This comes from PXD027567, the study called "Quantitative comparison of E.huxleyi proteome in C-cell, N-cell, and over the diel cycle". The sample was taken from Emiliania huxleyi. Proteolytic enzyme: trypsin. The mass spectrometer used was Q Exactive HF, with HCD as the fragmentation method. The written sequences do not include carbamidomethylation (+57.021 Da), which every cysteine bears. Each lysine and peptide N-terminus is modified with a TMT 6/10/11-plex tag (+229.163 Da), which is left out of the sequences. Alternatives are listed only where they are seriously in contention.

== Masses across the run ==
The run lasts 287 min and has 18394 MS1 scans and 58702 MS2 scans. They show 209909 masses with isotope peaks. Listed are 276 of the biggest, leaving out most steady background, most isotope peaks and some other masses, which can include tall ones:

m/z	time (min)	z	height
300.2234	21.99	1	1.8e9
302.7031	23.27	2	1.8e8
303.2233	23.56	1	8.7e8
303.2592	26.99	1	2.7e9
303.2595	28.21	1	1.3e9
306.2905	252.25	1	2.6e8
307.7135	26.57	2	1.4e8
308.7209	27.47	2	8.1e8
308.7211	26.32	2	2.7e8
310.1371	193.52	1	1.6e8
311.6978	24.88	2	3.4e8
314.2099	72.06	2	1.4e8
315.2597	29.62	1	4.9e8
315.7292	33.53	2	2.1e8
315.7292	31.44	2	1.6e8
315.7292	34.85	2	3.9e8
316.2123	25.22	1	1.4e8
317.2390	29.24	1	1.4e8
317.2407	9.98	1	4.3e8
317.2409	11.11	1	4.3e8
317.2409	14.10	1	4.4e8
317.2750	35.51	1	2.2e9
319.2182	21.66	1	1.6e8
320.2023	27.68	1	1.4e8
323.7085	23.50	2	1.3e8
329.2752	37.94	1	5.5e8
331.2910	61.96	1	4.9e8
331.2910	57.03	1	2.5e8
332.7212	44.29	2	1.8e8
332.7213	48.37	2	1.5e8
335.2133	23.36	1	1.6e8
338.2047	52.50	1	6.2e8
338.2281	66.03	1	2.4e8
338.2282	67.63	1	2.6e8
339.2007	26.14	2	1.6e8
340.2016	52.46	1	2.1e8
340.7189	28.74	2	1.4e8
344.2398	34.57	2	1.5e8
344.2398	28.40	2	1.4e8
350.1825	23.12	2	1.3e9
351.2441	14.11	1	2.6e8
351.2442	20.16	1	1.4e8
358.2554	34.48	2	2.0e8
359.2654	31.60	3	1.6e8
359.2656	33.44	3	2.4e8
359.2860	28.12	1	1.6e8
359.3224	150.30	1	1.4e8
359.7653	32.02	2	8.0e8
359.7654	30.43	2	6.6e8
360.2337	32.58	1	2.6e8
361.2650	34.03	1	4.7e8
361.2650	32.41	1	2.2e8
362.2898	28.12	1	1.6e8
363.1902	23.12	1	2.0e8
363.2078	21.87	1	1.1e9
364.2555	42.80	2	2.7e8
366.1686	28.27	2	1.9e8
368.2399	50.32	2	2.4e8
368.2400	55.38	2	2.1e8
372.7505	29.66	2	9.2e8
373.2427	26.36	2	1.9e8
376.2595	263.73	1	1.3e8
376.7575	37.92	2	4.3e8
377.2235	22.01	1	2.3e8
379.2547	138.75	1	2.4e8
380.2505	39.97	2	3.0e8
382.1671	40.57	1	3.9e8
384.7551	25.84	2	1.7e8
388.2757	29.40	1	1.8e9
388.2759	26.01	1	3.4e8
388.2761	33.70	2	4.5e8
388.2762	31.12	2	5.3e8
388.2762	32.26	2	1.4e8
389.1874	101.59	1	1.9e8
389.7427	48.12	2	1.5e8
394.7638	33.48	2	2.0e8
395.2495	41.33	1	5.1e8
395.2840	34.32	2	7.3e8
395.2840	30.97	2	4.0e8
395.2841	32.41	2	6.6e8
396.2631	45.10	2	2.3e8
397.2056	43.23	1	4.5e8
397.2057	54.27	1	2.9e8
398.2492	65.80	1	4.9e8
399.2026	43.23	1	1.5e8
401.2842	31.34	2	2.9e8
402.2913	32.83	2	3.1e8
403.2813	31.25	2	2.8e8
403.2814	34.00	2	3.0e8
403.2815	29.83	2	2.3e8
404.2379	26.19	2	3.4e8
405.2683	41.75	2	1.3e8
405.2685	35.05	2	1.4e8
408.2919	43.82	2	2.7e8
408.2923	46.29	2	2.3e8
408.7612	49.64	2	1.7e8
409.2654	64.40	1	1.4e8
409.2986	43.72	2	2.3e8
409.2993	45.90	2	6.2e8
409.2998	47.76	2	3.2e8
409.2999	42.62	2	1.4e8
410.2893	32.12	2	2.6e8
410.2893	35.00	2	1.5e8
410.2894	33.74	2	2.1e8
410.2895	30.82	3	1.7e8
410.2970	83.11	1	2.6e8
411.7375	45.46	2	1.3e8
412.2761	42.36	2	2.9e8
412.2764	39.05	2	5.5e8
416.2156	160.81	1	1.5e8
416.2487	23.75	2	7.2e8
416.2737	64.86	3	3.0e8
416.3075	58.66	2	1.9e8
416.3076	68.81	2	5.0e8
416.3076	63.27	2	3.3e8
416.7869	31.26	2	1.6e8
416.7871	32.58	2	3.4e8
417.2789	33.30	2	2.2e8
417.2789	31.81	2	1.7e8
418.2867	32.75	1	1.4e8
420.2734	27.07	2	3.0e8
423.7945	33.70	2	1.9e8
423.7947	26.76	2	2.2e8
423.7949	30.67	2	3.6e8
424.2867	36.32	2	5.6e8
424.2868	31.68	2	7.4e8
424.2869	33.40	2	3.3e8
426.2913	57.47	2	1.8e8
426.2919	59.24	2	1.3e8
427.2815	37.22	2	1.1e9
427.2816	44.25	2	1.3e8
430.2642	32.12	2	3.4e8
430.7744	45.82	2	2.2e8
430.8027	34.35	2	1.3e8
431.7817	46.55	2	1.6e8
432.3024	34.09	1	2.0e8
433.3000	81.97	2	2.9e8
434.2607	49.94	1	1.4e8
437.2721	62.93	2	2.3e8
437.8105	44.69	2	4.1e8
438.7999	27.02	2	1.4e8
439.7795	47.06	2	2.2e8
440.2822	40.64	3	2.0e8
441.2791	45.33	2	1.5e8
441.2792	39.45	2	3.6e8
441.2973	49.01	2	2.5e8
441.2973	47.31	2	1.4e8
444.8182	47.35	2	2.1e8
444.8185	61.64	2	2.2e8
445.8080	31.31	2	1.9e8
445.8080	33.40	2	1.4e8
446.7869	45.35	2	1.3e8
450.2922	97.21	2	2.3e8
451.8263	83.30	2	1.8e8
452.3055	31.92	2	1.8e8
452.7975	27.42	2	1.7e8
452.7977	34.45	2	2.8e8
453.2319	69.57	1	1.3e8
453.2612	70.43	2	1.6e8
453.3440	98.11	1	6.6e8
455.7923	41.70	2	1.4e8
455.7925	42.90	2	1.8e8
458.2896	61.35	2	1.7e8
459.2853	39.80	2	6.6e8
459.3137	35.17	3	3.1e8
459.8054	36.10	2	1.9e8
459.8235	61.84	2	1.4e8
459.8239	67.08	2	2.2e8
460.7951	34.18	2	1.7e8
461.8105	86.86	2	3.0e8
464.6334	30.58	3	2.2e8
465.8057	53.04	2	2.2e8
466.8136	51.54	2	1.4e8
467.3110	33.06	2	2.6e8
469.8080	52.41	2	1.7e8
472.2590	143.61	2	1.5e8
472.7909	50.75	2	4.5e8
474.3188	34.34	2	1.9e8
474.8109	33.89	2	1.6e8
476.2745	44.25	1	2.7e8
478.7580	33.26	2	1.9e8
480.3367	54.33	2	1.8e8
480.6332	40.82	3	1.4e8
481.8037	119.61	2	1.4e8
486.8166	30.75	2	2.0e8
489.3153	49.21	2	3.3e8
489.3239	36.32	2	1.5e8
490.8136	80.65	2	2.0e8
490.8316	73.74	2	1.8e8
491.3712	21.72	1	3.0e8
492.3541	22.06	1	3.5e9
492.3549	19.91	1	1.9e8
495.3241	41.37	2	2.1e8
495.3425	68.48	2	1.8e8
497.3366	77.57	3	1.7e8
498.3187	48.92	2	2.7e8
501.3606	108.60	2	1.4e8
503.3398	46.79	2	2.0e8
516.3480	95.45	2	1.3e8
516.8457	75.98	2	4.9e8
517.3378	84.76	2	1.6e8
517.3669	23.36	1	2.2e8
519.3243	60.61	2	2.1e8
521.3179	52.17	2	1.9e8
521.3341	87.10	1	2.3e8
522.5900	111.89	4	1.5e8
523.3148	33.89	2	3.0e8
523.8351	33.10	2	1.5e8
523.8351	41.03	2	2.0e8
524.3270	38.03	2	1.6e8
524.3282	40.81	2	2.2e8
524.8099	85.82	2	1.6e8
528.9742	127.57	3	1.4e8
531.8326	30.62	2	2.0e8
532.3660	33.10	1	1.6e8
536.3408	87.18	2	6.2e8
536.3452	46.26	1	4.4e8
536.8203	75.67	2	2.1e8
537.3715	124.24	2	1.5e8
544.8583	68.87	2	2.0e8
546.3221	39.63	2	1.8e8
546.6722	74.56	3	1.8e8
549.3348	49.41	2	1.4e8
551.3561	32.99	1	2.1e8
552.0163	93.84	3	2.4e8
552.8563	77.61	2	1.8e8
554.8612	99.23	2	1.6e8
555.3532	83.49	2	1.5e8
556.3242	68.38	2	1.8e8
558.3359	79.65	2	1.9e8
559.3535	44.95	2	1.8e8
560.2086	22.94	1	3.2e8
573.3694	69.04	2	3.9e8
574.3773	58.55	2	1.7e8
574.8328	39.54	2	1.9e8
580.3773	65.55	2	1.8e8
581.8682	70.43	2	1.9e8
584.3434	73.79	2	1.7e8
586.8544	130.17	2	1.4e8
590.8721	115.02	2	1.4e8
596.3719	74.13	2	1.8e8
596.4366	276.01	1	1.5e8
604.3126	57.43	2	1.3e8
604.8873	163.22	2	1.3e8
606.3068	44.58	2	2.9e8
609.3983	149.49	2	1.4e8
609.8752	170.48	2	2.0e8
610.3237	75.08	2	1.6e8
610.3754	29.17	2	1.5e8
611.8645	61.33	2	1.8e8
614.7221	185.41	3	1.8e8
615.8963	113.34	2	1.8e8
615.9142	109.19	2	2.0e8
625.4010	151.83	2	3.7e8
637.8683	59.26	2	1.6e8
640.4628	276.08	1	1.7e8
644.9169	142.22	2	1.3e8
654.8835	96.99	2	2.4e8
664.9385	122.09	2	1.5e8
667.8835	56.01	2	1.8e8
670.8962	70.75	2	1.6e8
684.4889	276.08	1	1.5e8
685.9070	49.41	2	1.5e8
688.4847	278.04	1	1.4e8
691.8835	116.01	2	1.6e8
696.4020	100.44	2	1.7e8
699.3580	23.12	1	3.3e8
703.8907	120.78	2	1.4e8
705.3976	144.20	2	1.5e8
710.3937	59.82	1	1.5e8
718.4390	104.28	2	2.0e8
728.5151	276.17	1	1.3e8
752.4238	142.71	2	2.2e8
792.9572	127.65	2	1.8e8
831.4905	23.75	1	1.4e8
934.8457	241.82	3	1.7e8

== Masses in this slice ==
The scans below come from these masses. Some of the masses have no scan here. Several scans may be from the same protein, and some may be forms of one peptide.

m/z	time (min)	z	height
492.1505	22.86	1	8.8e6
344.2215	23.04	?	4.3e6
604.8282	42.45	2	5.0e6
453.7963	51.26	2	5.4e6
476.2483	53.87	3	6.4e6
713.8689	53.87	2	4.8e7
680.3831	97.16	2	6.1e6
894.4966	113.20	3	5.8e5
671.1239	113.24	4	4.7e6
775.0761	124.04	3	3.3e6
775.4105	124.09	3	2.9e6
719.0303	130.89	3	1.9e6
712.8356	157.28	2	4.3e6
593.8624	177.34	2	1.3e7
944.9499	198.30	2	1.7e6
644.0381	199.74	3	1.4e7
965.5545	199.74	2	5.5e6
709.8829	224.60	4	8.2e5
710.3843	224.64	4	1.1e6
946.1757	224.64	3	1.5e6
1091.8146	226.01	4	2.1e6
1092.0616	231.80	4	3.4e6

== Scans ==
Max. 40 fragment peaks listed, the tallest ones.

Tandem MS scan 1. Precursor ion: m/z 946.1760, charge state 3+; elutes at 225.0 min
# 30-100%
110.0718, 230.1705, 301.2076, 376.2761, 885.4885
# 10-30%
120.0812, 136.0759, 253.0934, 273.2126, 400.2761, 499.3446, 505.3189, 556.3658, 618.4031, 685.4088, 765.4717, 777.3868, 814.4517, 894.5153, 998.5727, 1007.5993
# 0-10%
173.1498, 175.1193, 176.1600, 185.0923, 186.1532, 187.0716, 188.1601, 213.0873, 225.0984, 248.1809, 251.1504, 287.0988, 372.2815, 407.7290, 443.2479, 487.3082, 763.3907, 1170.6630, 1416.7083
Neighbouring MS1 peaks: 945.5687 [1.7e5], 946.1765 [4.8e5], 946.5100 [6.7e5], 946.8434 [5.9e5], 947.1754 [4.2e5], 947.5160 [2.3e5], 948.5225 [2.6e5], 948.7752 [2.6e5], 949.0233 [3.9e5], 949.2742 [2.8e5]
Fragment assignments:
y1 +K: 376.2761
y2 +E: 505.3189
y3 +L: 618.4031
y4 +F: 765.4717
y5 +E: 894.5153
y6 +L: 1007.5993
y7 +Y: 1170.6630
b1 +A: 301.2076
b2 +V: 400.2761
b3 +V: 499.3446
b4 +G: 556.3658
b5 +E: 685.4088
b6 +E: 814.4517
b7 +A: 885.4885
b8 +L: 998.5727
b12: 1416.7083
b13^2 +H: 777.3868
y2-H2O: 487.3082
a1: 273.2126
a2: 372.2815
int. GE: 187.0716
int. DH-CO: 225.0984
int. HL: 251.1504
int. DH: 253.0934
H immonium: 110.0718
F immonium: 120.0812
Y immonium: 136.0759
intact tag: 230.1705
What it could be: {"AVVGEEALSSEDHLYLEFLEK": 0.99}

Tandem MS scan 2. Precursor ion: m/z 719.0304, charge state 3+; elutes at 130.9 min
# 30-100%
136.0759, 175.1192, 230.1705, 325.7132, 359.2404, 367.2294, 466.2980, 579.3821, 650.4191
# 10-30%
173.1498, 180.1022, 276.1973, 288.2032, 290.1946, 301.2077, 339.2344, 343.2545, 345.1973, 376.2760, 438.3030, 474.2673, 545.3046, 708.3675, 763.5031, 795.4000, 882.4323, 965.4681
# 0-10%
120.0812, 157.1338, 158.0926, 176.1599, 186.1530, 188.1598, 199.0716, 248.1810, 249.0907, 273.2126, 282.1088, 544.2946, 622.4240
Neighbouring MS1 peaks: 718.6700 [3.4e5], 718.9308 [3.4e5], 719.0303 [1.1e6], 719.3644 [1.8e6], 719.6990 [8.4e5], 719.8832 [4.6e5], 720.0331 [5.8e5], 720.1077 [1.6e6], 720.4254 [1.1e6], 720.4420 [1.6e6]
Fragment assignments:
y1 +R: 175.1192
y2 +L: 288.2032
y3 +A: 359.2404
y4 +D: 474.2673
y5 +A: 545.3046
y6 +Y: 708.3675
y7 +S: 795.4000
y8 +S: 882.4323
b1 +H: 367.2294
b2 +V: 466.2980
b3 +L: 579.3821
b3^2: 290.1946
b4 +A: 650.4191
b4^2: 325.7132
b5 +I: 763.5031
y1-NH3: 158.0926
y9-CH4SO: 965.4681
a1: 339.2344
a2: 438.3030
a4: 622.4240
int. M[Oxidation]T: 249.0907
Y immonium: 136.0759
intact tag: 230.1705
What it could be: {"HVLAIM[Oxidation]TDM[Oxidation]SSYADALR": 0.99}

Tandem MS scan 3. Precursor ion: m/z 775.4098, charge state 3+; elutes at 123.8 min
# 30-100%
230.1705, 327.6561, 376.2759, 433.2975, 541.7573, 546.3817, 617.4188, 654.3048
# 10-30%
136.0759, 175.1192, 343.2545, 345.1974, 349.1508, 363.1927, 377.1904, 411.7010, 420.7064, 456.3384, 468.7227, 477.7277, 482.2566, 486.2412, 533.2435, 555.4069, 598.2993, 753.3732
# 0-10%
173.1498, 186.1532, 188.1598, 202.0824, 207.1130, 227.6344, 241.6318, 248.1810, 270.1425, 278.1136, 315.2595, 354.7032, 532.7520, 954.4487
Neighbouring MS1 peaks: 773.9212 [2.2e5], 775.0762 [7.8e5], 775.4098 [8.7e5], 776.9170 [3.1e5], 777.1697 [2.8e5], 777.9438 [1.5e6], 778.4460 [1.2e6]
Fragment assignments:
y1 +K: 376.2759
y2 +G: 433.2975
y3 +I: 546.3817
y4 +A: 617.4188
b1 +D: 345.1974
b2 +H: 482.2566
b2^2: 241.6318
b3^2 +G: 270.1425
b4 +D: 654.3048
b4^2: 327.6561
b5 +V: 753.3732
b5^2: 377.1904
b6^2 +S: 420.7064
b7 +N: 954.4487
b7^2: 477.7277
b8^2 +Q: 541.7573
b9^2 +L: 598.2993
b6-H2O^2: 411.7010
b7-H2O^2: 468.7227
b8-H2O^2: 532.7520
b8-NH3^2: 533.2435
int. SN: 202.0824
int. NY: 278.1136
int. YAN: 349.1508
Y immonium: 136.0759
intact tag: 230.1705
What it could be: {"DHGDVSNQLYANYAIGK as its M+1 isotope": 0.99}

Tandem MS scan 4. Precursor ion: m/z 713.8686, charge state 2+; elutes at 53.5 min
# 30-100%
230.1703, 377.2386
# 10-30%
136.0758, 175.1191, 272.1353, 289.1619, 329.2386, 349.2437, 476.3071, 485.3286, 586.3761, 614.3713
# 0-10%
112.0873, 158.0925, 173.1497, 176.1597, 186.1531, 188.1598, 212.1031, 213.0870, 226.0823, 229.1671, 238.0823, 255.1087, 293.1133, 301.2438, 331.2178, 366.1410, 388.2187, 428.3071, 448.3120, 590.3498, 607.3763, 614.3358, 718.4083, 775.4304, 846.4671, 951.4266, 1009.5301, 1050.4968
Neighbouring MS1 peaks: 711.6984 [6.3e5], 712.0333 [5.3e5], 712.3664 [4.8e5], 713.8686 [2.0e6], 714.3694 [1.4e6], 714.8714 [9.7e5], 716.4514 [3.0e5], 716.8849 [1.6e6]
Fragment assignments:
y1 +R: 175.1191
y2 +N: 289.1619
y8: 951.4266
y9 +V: 1050.4968
b1 +F: 377.2386
b2 +V: 476.3071
b3 +N: 590.3498
b4 +Q: 718.4083
b5 +G: 775.4304
b6 +A: 846.4671
b7 +Y: 1009.5301
y1-NH3: 158.0925
y2-NH3: 272.1353
a1: 349.2437
a2: 448.3120
int. YE: 293.1133
R-NH3 immonium: 112.0873
Y immonium: 136.0758
intact tag: 230.1703
What it could be: {"FVNQGAYENR": 0.99}

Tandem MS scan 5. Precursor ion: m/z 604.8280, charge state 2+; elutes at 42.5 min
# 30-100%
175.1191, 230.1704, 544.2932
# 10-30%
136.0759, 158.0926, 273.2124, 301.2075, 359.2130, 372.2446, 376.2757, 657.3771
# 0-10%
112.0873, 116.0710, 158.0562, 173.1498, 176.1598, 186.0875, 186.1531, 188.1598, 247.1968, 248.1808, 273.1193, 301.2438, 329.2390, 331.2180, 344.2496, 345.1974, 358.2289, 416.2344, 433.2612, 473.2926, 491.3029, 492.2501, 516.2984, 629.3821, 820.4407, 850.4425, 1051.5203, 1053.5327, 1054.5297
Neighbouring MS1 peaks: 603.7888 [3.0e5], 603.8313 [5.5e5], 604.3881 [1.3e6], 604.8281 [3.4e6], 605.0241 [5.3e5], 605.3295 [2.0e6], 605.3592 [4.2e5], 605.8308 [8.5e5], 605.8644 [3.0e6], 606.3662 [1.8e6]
Fragment assignments:
y1 +R: 175.1191
y7: 850.4425
b1 +E: 359.2130
b2 +G: 416.2344
b3 +Q: 544.2932
b4 +I: 657.3771
b5 +Y: 820.4407
y1-NH3: 158.0926
y2-NH3: 273.1193
a1: 331.2180
a3: 516.2984
a4: 629.3821
int. GQ: 186.0875
R-NH3 immonium: 112.0873
Y immonium: 136.0759
intact tag: 230.1704
What it could be: {"EGQIYVDR": 0.99}

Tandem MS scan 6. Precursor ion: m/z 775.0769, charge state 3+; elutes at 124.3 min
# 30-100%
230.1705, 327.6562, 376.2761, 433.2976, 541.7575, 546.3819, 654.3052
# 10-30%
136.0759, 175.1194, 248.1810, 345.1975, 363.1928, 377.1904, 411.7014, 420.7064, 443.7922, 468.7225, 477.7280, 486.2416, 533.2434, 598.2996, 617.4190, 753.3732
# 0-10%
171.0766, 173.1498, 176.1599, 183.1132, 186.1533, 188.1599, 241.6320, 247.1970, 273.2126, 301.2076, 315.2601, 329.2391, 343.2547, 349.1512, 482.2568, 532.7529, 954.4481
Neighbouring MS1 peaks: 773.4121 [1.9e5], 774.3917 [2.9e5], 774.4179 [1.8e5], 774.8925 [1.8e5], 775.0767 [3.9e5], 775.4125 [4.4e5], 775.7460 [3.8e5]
Fragment assignments:
y1 +K: 376.2761
y2 +G: 433.2976
y3 +I: 546.3819
y4 +A: 617.4190
b1 +D: 345.1975
b2 +H: 482.2568
b2^2: 241.6320
b4 +GD: 654.3052
b4^2: 327.6562
b5 +V: 753.3732
b5^2: 377.1904
b6^2 +S: 420.7064
b7 +N: 954.4481
b7^2: 477.7280
b8^2 +Q: 541.7575
b9^2 +L: 598.2996
b6-H2O^2: 411.7014
b7-H2O^2: 468.7225
b8-H2O^2: 532.7529
b8-NH3^2: 533.2434
int. YAN: 349.1512
Y immonium: 136.0759
intact tag: 230.1705
What it could be: {"DHGDVSNQLYANYAIGK": 0.99}

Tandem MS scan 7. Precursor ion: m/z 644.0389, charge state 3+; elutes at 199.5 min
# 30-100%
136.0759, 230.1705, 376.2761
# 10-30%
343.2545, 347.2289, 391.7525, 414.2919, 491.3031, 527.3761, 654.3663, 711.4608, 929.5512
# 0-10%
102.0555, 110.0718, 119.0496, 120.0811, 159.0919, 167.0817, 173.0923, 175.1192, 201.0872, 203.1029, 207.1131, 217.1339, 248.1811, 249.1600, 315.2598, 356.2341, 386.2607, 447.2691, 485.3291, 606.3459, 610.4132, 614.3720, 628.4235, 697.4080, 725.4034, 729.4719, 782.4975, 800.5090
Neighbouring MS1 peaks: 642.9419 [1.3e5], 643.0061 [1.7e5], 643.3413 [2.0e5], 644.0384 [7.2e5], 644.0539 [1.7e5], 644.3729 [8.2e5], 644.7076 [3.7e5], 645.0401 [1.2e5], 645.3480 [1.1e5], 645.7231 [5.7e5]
Fragment assignments:
y1 +K: 376.2761
y2 +D: 491.3031
y3 +Y: 654.3663
y4 +A: 725.4034
b1 +I: 343.2545
b2 +A: 414.2919
b3 +L: 527.3761
b4 +T: 628.4235
b5 +T: 729.4719
b6 +A: 800.5090
b7 +E: 929.5512
b4-H2O: 610.4132
b5-H2O: 711.4608
b6-H2O: 782.4975
a1: 315.2598
int. TA: 173.0923
int. AE: 201.0872
int. TT: 203.1029
E immonium: 102.0555
Y immonium: 136.0759
intact tag: 230.1705
What it could be: {"IALTTAEYLAYDK": 0.99}

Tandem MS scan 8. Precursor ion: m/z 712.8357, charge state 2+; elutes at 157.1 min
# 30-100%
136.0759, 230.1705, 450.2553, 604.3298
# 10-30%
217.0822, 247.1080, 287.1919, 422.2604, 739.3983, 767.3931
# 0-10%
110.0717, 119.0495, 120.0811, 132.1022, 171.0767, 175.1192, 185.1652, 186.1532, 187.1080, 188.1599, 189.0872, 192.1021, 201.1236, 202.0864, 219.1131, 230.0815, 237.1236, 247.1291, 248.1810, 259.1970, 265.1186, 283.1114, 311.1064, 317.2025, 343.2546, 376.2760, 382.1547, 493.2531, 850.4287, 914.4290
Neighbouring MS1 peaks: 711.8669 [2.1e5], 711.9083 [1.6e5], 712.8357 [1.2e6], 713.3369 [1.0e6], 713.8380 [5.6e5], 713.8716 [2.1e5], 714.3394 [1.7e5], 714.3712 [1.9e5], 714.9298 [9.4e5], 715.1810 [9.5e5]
Fragment assignments:
y1 +L: 132.1022
y2 +D: 247.1291
b1 +G: 287.1919
b2 +Y: 450.2553
b4 +PG: 604.3298
b5 +Y: 767.3931
b6 +M[Oxidation]: 914.4290
b6-CH4SO: 850.4287
a1: 259.1970
a2: 422.2604
a5: 739.3983
int. TD-CO: 189.0872
int. TD: 217.0822
int. YT-CO: 237.1236
int. YT-H2O: 247.1080
int. YT: 265.1186
int. YM[Oxidation]-CO: 283.1114
int. YM[Oxidation]: 311.1064
Y immonium: 136.0759
intact tag: 230.1705
What it could be: {"GYPGYM[Oxidation]YTDL": 0.99}

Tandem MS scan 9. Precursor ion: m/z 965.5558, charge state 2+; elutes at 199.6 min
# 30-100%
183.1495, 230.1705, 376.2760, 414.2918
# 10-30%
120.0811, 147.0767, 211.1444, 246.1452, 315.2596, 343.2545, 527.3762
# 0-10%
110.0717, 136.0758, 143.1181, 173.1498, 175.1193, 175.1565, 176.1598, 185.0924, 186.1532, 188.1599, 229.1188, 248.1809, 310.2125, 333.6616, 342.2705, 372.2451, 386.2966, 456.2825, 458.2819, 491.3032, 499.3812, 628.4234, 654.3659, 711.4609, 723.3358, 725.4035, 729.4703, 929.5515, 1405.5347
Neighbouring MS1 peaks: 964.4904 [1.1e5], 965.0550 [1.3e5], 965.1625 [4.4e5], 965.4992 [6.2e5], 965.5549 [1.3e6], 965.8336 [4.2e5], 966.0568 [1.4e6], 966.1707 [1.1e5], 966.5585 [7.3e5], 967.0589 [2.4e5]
The same neutral mass as scan 7, at another charge and at about the same time. Recurring here: scan 7's b3, b4, b5, b7, y1, y2, y3 and y4.
Fragment assignments:
y1 +K: 376.2760
y2 +D: 491.3032
y3 +Y: 654.3659
y4 +A: 725.4035
b1 +I: 343.2545
b2 +A: 414.2918
b3 +L: 527.3762
b4 +T: 628.4234
b5 +T: 729.4703
b7 +AE: 929.5515
b5-H2O: 711.4609
a1: 315.2596
a2: 386.2966
a3: 499.3812
Y immonium: 136.0758
intact tag: 230.1705
What it could be: {"IALTTAEYLAYDK": 0.99}

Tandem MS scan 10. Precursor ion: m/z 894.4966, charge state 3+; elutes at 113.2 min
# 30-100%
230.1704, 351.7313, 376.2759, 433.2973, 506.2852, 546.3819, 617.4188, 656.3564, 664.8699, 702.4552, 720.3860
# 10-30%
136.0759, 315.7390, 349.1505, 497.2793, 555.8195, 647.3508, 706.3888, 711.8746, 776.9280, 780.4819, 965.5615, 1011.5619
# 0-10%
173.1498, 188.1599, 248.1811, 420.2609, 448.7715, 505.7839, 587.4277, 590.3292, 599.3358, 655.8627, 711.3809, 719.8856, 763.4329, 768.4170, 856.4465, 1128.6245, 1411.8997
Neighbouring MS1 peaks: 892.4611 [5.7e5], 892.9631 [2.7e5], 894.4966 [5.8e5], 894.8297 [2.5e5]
Fragment assignments:
y1 +K: 376.2759
y2 +G: 433.2973
y3 +I: 546.3819
y4 +A: 617.4188
y5 +Y: 780.4819
y7 +AN: 965.5615
y8 +Y: 1128.6245
b1 +K: 587.4277
b2 +D: 702.4552
b2^2: 351.7313
b3^2 +H: 420.2609
b4^2 +G: 448.7715
b5 +D: 1011.5619
b5^2: 506.2852
b6^2 +V: 555.8195
b7^2 +S: 599.3358
b8^2 +N: 656.3564
b9^2 +Q: 720.3860
b10^2 +L: 776.9280
b5-H2O^2: 497.2793
b7-H2O^2: 590.3292
b8-H2O^2: 647.3508
b9-H2O^2: 711.3809
b9-NH3^2: 711.8746
b10-NH3^2: 768.4170
int. YAN: 349.1505
Y immonium: 136.0759
intact tag: 230.1704
What it could be: {"KDHGDVSNQLYANYAIGK as its M+1 isotope": 0.99}

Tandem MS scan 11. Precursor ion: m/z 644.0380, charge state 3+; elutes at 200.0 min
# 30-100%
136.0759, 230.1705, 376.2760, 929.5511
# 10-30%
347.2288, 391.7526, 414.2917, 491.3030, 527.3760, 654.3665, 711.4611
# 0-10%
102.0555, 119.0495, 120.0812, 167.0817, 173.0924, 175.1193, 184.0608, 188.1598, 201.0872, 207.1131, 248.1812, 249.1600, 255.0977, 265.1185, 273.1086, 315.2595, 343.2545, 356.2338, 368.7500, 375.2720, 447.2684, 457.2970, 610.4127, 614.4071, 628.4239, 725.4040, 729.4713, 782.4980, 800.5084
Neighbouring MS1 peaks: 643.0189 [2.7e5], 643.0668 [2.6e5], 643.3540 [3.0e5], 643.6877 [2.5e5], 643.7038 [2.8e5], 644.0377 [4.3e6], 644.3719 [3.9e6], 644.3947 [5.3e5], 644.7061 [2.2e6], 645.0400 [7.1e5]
Same precursor as scan 7. Shared peaks include scan 7's b4, b5, b6, b7, y1, y2, y3 and y4.
Fragment assignments:
y1 +K: 376.2760
y2 +D: 491.3030
y3 +Y: 654.3665
y4 +A: 725.4040
b1 +I: 343.2545
b2 +A: 414.2917
b3 +L: 527.3760
b4 +T: 628.4239
b5 +T: 729.4713
b6 +A: 800.5084
b7 +E: 929.5511
b4-H2O: 610.4127
b5-H2O: 711.4611
b6-H2O: 782.4980
a1: 315.2595
int. TA: 173.0924
int. AE: 201.0872
E immonium: 102.0555
Y immonium: 136.0759
intact tag: 230.1705
What it could be: {"IALTTAEYLAYDK": 0.99}

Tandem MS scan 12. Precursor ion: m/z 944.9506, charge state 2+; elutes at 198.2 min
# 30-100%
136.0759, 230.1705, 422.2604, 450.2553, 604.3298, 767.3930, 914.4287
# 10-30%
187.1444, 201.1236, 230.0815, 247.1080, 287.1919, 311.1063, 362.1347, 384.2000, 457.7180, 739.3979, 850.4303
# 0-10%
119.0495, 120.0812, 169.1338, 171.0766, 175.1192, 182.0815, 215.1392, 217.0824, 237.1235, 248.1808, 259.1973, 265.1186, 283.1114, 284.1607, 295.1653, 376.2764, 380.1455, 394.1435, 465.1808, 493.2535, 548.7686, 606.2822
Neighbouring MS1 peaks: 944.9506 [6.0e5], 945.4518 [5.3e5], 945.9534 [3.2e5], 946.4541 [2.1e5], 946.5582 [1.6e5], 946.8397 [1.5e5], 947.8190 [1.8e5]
Compared with scan 8, this peptide measures about 464.23 Da heavier. The peaks in common include scan 8's b1, b2, b4, b5 and b6.
Fragment assignments:
y1 +Y: 182.0815
y2 +I: 295.1653
b1 +G: 287.1919
b2 +Y: 450.2553
b4 +PG: 604.3298
b5 +Y: 767.3930
b6 +M[Oxidation]: 914.4287
b6-CH4SO: 850.4303
a1: 259.1973
a2: 422.2604
a5: 739.3979
int. TI-CO: 187.1444
int. LS: 201.1236
int. TI: 215.1392
int. TD: 217.0824
int. YT-CO: 237.1235
int. YT-H2O: 247.1080
int. YT: 265.1186
int. YM[Oxidation]-CO: 283.1114
int. YM[Oxidation]: 311.1063
int. YTD-H2O: 362.1347
int. YTD: 380.1455
int. PGYM[Oxidation]: 465.1808
Y immonium: 136.0759
intact tag: 230.1705
What it could be: {"GYPGYM[Oxidation]YTDLSTIY": 0.99}

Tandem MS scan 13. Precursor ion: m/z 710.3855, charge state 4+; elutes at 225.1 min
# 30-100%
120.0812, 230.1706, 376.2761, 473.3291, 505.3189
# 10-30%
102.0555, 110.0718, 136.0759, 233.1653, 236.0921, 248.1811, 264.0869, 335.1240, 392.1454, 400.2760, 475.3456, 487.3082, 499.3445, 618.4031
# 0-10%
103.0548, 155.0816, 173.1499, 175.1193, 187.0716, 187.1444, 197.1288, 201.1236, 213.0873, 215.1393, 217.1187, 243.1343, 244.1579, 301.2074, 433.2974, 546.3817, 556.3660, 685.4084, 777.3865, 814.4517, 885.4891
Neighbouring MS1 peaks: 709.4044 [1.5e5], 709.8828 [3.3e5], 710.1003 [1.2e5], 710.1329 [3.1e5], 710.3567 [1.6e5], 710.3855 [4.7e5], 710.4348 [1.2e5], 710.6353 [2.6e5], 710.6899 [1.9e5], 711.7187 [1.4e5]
Fragment assignments:
y1 +K: 376.2761
y2 +E: 505.3189
y3 +L: 618.4031
b1 +A: 301.2074
b2 +V: 400.2760
b3 +V: 499.3445
b4 +G: 556.3660
b5 +E: 685.4084
b6 +E: 814.4517
b7 +A: 885.4891
b13^2: 777.3865
y2-H2O: 487.3082
y2-H2O^2: 244.1579
int. GE: 187.0716
int. LS: 201.1236
int. LE-CO: 215.1393
int. LE: 243.1343
E immonium: 102.0555
H immonium: 110.0718
F immonium: 120.0812
Y immonium: 136.0759
intact tag: 230.1706
What it could be: {"AVVGEEALSSEDHLYLEFLEK as its M+2 isotope": 0.99}

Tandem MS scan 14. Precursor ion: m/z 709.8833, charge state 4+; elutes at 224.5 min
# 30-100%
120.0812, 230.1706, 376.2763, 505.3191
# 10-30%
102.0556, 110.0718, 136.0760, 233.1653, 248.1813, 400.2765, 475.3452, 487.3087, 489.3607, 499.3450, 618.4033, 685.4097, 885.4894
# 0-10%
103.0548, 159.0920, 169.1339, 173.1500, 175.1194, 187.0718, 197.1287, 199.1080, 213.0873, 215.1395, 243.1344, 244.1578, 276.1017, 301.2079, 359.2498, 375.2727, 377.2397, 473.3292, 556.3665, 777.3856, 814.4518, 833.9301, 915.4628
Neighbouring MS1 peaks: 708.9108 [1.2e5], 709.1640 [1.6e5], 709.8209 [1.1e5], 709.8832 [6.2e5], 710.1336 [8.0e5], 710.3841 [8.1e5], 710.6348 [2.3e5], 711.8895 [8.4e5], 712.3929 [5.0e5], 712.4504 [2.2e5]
Same neutral mass as scan 1, in a different charge state and at about the same time. Recurring here: that scan's b4, b5, b6, b7, b13^2, y1, y2 and y3.
Fragment assignments:
y1 +K: 376.2763
y2 +E: 505.3191
y3 +L: 618.4033
b1 +A: 301.2079
b2 +V: 400.2765
b3 +V: 499.3450
b4 +G: 556.3665
b5 +E: 685.4097
b6 +E: 814.4518
b7 +A: 885.4894
b13^2: 777.3856
b14^2 +L: 833.9301
b15^2 +Y: 915.4628
y1-NH3: 359.2498
y2-H2O: 487.3087
y2-H2O^2: 244.1578
int. GE: 187.0718
int. LE-CO: 215.1395
int. LE: 243.1344
E immonium: 102.0556
H immonium: 110.0718
F immonium: 120.0812
Y immonium: 136.0760
intact tag: 230.1706
What it could be: {"AVVGEEALSSEDHLYLEFLEK": 0.99}

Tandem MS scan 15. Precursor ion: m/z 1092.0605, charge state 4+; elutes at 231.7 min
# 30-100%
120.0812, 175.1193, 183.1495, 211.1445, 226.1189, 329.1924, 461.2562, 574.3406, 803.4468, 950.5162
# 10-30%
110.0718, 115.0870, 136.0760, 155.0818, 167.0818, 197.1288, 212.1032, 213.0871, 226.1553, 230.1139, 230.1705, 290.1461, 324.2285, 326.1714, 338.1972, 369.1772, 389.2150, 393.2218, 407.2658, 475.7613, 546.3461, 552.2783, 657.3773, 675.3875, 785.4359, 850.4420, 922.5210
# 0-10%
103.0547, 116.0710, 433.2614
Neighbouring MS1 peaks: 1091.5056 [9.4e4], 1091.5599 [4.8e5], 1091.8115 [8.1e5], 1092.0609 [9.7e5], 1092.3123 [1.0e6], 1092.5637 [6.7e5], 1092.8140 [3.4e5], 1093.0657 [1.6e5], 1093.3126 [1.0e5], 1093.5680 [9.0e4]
Fragment assignments:
y1 +R: 175.1193
y2 +D: 290.1461
y3 +V: 389.2150
y4 +Y: 552.2783
y7 +GQI: 850.4420
b3 +SGS: 461.2562
b4 +I: 574.3406
b5 +T: 675.3875
b6 +Q: 803.4468
b7 +F: 950.5162
b5-H2O: 657.3773
b6-H2O: 785.4359
a3: 433.2614
a4: 546.3461
a7: 922.5210
int. PI-CO: 183.1495
int. PI: 211.1445
int. PN: 212.1032
int. PD: 213.0871
int. TQ: 230.1139
int. PIL: 324.2285
int. IPD: 326.1714
H immonium: 110.0718
F immonium: 120.0812
Y immonium: 136.0760
intact tag: 230.1705
What it could be: {"SGSITQFPILTM[Oxidation]PNDDITHPIPDLTGYITEGQIYVDR as its M+2 isotope": 0.80}

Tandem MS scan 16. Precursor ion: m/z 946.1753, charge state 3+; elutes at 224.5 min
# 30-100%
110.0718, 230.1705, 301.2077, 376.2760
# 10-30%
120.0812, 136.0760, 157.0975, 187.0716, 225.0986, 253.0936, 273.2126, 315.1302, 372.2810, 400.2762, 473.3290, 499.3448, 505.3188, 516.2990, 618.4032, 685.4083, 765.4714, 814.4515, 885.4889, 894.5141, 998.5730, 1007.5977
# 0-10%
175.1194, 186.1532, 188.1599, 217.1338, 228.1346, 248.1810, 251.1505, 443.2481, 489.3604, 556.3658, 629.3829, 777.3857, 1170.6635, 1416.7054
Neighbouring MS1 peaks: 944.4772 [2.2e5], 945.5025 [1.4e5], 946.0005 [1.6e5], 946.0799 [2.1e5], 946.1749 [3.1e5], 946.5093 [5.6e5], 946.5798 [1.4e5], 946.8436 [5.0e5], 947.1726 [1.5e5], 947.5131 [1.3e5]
The same neutral mass as scan 14, at another charge and at about the same time. Shared peaks include that scan's b4, b5, b6, b7, b13^2, y1, y2 and y3.
Fragment assignments:
y1 +K: 376.2760
y2 +E: 505.3188
y3 +L: 618.4032
y4 +F: 765.4714
y5 +E: 894.5141
y6 +L: 1007.5977
y7 +Y: 1170.6635
b1 +A: 301.2077
b2 +V: 400.2762
b3 +V: 499.3448
b4 +G: 556.3658
b5 +E: 685.4083
b6 +E: 814.4515
b7 +A: 885.4889
b8 +L: 998.5730
b12: 1416.7054
b13^2 +H: 777.3857
a1: 273.2126
a2: 372.2810
int. VG: 157.0975
int. GE: 187.0716
int. DH-CO: 225.0986
int. HL: 251.1505
int. DH: 253.0936
H immonium: 110.0718
F immonium: 120.0812
Y immonium: 136.0760
intact tag: 230.1705
What it could be: {"AVVGEEALSSEDHLYLEFLEK": 0.99}

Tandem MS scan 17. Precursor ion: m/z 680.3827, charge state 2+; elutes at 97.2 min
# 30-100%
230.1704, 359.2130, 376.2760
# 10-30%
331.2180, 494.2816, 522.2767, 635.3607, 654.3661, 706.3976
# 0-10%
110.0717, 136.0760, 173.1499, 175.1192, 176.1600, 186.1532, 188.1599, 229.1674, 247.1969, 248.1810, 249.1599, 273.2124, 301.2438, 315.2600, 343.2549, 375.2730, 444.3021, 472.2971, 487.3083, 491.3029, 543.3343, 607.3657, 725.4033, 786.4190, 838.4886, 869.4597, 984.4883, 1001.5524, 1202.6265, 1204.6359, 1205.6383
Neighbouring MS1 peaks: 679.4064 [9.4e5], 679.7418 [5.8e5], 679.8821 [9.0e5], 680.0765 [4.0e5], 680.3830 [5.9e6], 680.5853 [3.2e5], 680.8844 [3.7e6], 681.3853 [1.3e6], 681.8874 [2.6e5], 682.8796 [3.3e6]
Relative to scan 11, the neutral mass is about 570.34 Da lighter. Shared peaks include scan 11's y1, y2, y3 and y4. Moved by the same mass: scan 11's b7 to 359.2130 (b1 here).
Fragment assignments:
y1 +K: 376.2760
y2 +D: 491.3029
y3 +Y: 654.3661
y4 +A: 725.4033
y5 +L: 838.4886
y6 +Y: 1001.5524
b1 +E: 359.2130
b2 +Y: 522.2767
b3 +L: 635.3607
b4 +A: 706.3976
b5 +Y: 869.4597
b6 +D: 984.4883
a1: 331.2180
a2: 494.2816
a3: 607.3657
Y immonium: 136.0760
intact tag: 230.1704
What it could be: {"EYLAYDK": 0.99}

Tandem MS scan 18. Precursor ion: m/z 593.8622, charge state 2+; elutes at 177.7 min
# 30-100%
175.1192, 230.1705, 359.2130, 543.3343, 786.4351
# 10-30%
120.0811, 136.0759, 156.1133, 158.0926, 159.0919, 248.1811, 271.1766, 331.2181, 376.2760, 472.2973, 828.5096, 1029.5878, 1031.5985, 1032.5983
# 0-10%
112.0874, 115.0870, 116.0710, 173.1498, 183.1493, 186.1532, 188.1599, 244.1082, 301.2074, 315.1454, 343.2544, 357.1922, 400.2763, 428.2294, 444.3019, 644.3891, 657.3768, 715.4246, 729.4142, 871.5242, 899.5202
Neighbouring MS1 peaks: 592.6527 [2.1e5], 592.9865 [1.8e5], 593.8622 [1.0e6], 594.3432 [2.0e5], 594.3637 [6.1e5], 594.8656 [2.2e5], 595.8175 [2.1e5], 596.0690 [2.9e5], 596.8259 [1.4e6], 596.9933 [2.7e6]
Fragment assignments:
y1 +R: 175.1192
y5: 644.3891
y6 +A: 715.4246
y7 +I: 828.5096
b1 +E: 359.2130
b2 +I: 472.2973
b3 +A: 543.3343
b4 +W: 729.4142
b5 +G: 786.4351
b6 +L: 899.5202
y1-NH3: 158.0926
y2-NH3: 271.1766
a1: 331.2181
a2: 444.3019
a6: 871.5242
int. WG: 244.1082
int. AWG: 315.1454
int. WGL: 357.1922
int. IAWG: 428.2294
R-NH3 immonium: 112.0874
W immonium: 159.0919
intact tag: 230.1705
What it could be: {"EIAWGLLR": 0.99}

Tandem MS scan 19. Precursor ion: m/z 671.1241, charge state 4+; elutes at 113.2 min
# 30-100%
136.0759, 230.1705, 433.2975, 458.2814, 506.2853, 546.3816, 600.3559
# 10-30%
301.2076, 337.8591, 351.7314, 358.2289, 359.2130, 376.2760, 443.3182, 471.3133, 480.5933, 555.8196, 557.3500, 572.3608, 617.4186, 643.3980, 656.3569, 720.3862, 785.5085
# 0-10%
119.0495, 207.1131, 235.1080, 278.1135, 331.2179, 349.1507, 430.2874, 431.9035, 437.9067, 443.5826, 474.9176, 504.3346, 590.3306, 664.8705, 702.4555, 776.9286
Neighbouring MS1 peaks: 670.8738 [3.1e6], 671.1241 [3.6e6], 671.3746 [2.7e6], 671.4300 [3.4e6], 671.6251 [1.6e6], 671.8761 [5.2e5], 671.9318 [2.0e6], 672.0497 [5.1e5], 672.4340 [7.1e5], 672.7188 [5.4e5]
Fragment assignments:
y1 +K: 376.2760
y2 +G: 433.2975
y3 +I: 546.3816
y4 +A: 617.4186
b2 +KD: 702.4555
b2^2: 351.7314
b5^2 +HGD: 506.2853
b5^3: 337.8591
b6^2 +V: 555.8196
b8^2 +SN: 656.3569
b8^3: 437.9067
b9^2 +Q: 720.3862
b9^3: 480.5933
b10^2 +L: 776.9286
b7-H2O^2: 590.3306
int. YA-CO: 207.1131
int. YA: 235.1080
int. NY: 278.1135
int. YAN: 349.1507
Y immonium: 136.0759
intact tag: 230.1705
What it could be: {"KDHGDVSNQLYANYAIGK as its M+1 isotope": 0.99}

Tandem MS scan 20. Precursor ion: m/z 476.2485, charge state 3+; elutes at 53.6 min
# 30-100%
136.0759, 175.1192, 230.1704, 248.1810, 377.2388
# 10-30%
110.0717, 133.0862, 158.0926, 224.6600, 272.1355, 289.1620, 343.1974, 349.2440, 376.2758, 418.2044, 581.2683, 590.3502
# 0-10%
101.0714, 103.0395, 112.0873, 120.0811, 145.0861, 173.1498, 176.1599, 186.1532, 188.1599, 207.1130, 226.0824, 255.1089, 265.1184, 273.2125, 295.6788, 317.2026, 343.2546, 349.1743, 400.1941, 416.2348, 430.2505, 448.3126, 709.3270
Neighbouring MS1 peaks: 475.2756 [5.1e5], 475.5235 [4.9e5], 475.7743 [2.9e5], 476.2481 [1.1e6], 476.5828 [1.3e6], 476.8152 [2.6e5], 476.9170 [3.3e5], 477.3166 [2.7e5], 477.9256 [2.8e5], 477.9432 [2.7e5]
The same neutral mass as scan 4, at another charge and at about the same time. The peaks in common include that scan's b1, b3, y1 and y2.
Fragment assignments:
y1 +R: 175.1192
y2 +N: 289.1620
y2^2: 145.0861
y3 +E: 418.2044
y4 +Y: 581.2683
y6 +GA: 709.3270
b1 +F: 377.2388
b3 +VN: 590.3502
y1-NH3: 158.0926
y2-NH3: 272.1355
y3-H2O: 400.1941
a1: 349.2440
a2: 448.3126
Q immonium: 101.0714
R-NH3 immonium: 112.0873
F immonium: 120.0811
Y immonium: 136.0759
intact tag: 230.1704
What it could be: {"FVNQGAYENR": 0.99}

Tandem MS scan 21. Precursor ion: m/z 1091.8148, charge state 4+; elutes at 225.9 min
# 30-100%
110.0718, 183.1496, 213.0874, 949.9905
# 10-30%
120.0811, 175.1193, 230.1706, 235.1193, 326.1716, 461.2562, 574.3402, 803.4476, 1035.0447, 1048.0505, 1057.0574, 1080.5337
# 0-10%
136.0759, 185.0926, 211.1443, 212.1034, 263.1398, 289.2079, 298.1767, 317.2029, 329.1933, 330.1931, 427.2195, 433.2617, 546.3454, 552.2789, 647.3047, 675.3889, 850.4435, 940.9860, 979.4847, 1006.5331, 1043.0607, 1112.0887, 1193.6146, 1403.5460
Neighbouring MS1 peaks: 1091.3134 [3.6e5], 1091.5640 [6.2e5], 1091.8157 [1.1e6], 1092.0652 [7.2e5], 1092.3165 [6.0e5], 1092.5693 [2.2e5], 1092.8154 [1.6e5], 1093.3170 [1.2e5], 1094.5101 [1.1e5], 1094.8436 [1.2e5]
Fragment assignments:
y1 +R: 175.1193
y4 +YVD: 552.2789
y7 +GQI: 850.4435
y8 +E: 979.4847
y9 +T: 1080.5337
y10 +I: 1193.6146
b1 +S: 317.2029
b3 +GS: 461.2562
b4 +I: 574.3402
b5 +T: 675.3889
b6 +Q: 803.4476
a1: 289.2079
a3: 433.2617
a4: 546.3454
int. PI-CO: 183.1496
int. PD-CO: 185.0926
int. PI: 211.1443
int. PN: 212.1034
int. PD: 213.0874
int. HP: 235.1193
int. YV: 263.1398
int. IPD: 326.1716
int. PDLT: 427.2195
int. PDLTGY: 647.3047
H immonium: 110.0718
F immonium: 120.0811
Y immonium: 136.0759
intact tag: 230.1706
What it could be: {"SGSITQFPILTM[Oxidation]PNDDITHPIPDLTGYITEGQIYVDR as its M+1 isotope": 0.75}

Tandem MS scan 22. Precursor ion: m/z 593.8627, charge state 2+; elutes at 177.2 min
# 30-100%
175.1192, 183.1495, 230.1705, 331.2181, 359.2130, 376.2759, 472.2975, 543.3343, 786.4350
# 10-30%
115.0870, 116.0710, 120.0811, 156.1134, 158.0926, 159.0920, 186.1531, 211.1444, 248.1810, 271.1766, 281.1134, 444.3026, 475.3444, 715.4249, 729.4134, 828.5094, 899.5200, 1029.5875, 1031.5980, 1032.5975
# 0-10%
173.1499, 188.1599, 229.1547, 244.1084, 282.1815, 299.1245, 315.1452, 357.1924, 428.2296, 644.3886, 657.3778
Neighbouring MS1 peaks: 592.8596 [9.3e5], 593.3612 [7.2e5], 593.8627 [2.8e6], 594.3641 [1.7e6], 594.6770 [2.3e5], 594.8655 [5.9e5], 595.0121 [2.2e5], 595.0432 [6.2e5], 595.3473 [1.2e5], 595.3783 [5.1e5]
The same precursor as scan 18. The peaks in common include scan 18's b3, b4, b5, b6, y1, y5, y6 and y7.
Fragment assignments:
y1 +R: 175.1192
y5: 644.3886
y6 +A: 715.4249
y7 +I: 828.5094
b1 +E: 359.2130
b2 +I: 472.2975
b3 +A: 543.3343
b4 +W: 729.4134
b5 +G: 786.4350
b6 +L: 899.5200
y1-NH3: 158.0926
y2-NH3: 271.1766
a1: 331.2181
a2: 444.3026
int. WG: 244.1084
int. AWG: 315.1452
int. WGL: 357.1924
int. IAWG: 428.2296
W immonium: 159.0920
intact tag: 230.1705
What it could be: {"EIAWGLLR": 0.99}

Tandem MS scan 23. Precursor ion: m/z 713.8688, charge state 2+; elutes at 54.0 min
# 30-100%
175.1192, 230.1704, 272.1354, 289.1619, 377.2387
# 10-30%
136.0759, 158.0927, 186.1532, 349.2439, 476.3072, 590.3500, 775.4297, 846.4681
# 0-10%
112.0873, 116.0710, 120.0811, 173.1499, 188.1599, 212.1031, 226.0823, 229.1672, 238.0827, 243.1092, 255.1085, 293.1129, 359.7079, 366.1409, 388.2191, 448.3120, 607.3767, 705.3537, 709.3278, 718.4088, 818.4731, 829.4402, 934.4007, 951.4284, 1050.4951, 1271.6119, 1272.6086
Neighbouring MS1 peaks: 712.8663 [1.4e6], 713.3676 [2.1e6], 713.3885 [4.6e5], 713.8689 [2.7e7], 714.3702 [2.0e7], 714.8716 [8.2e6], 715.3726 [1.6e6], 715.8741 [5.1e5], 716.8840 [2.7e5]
Same precursor as scan 4. Recurring here: that scan's b3, b4, b5, b6, y1, y2, y8 and y9.
Fragment assignments:
y1 +R: 175.1192
y2 +N: 289.1619
y6: 709.3278
y8 +NQ: 951.4284
y9 +V: 1050.4951
b1 +F: 377.2387
b2 +V: 476.3072
b3 +N: 590.3500
b4 +Q: 718.4088
b5 +G: 775.4297
b6 +A: 846.4681
y1-NH3: 158.0927
y2-NH3: 272.1354
y8-NH3: 934.4007
b6-NH3: 829.4402
a1: 349.2439
a2: 448.3120
a6: 818.4731
prec-NH3^2: 705.3537
int. NQ: 243.1092
int. YE: 293.1129
R-NH3 immonium: 112.0873
F immonium: 120.0811
Y immonium: 136.0759
intact tag: 230.1704
What it could be: {"FVNQGAYENR": 0.99}

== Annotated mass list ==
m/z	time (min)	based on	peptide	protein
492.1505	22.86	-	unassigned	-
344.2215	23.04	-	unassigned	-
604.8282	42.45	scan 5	EGQIYVDR	ATPVB
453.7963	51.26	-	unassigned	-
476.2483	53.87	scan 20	FVNQGAYENR	ATPVB
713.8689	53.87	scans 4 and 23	FVNQGAYENR	ATPVB
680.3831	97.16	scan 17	EYLAYDK	ATPVB
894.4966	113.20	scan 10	KDHGDVSNQLYANYAIGK as its M+1 isotope	ATPVB
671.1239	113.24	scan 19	KDHGDVSNQLYANYAIGK as its M+1 isotope	ATPVB
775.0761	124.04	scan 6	DHGDVSNQLYANYAIGK	ATPVB
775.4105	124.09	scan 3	DHGDVSNQLYANYAIGK as its M+1 isotope	ATPVB
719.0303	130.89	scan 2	HVLAIM[Oxidation]TDM[Oxidation]SSYADALR	ATPVB
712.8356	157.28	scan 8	GYPGYM[Oxidation]YTDL	ATPVB
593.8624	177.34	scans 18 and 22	EIAWGLLR	ATPVB
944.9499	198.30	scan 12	GYPGYM[Oxidation]YTDLSTIY	ATPVB
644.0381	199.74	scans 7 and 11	IALTTAEYLAYDK	ATPVB
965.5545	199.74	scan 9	IALTTAEYLAYDK	ATPVB
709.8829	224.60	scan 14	AVVGEEALSSEDHLYLEFLEK	ATPVB
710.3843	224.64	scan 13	AVVGEEALSSEDHLYLEFLEK as its M+2 isotope	ATPVB
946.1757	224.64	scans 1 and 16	AVVGEEALSSEDHLYLEFLEK	ATPVB
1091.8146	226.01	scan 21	SGSITQFPILTM[Oxidation]PNDDITHPIPDLTGYITEGQIYVDR as its M+1 isotope (uncertain)	ATPVB, if the peptide is right
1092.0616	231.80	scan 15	SGSITQFPILTM[Oxidation]PNDDITHPIPDLTGYITEGQIYVDR as its M+2 isotope (uncertain)	ATPVB, if the peptide is right

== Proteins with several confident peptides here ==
- Scans 1, 2, 3, 4, 5, 6, 7, 8, 9, 10, 11, 12, 13, 14, 16, 17, 18, 19, 20, 22 and 23: 11 peptides of Vacuolar proton pump subunit B (ATPVB, R1ESF0). These scans cover residues 253-265, 268-284, 298-311, 350-357, 389-406, 413-433, 438-447 and 454-461 of its 484 residues. Scans 15 and 21 may belong here too.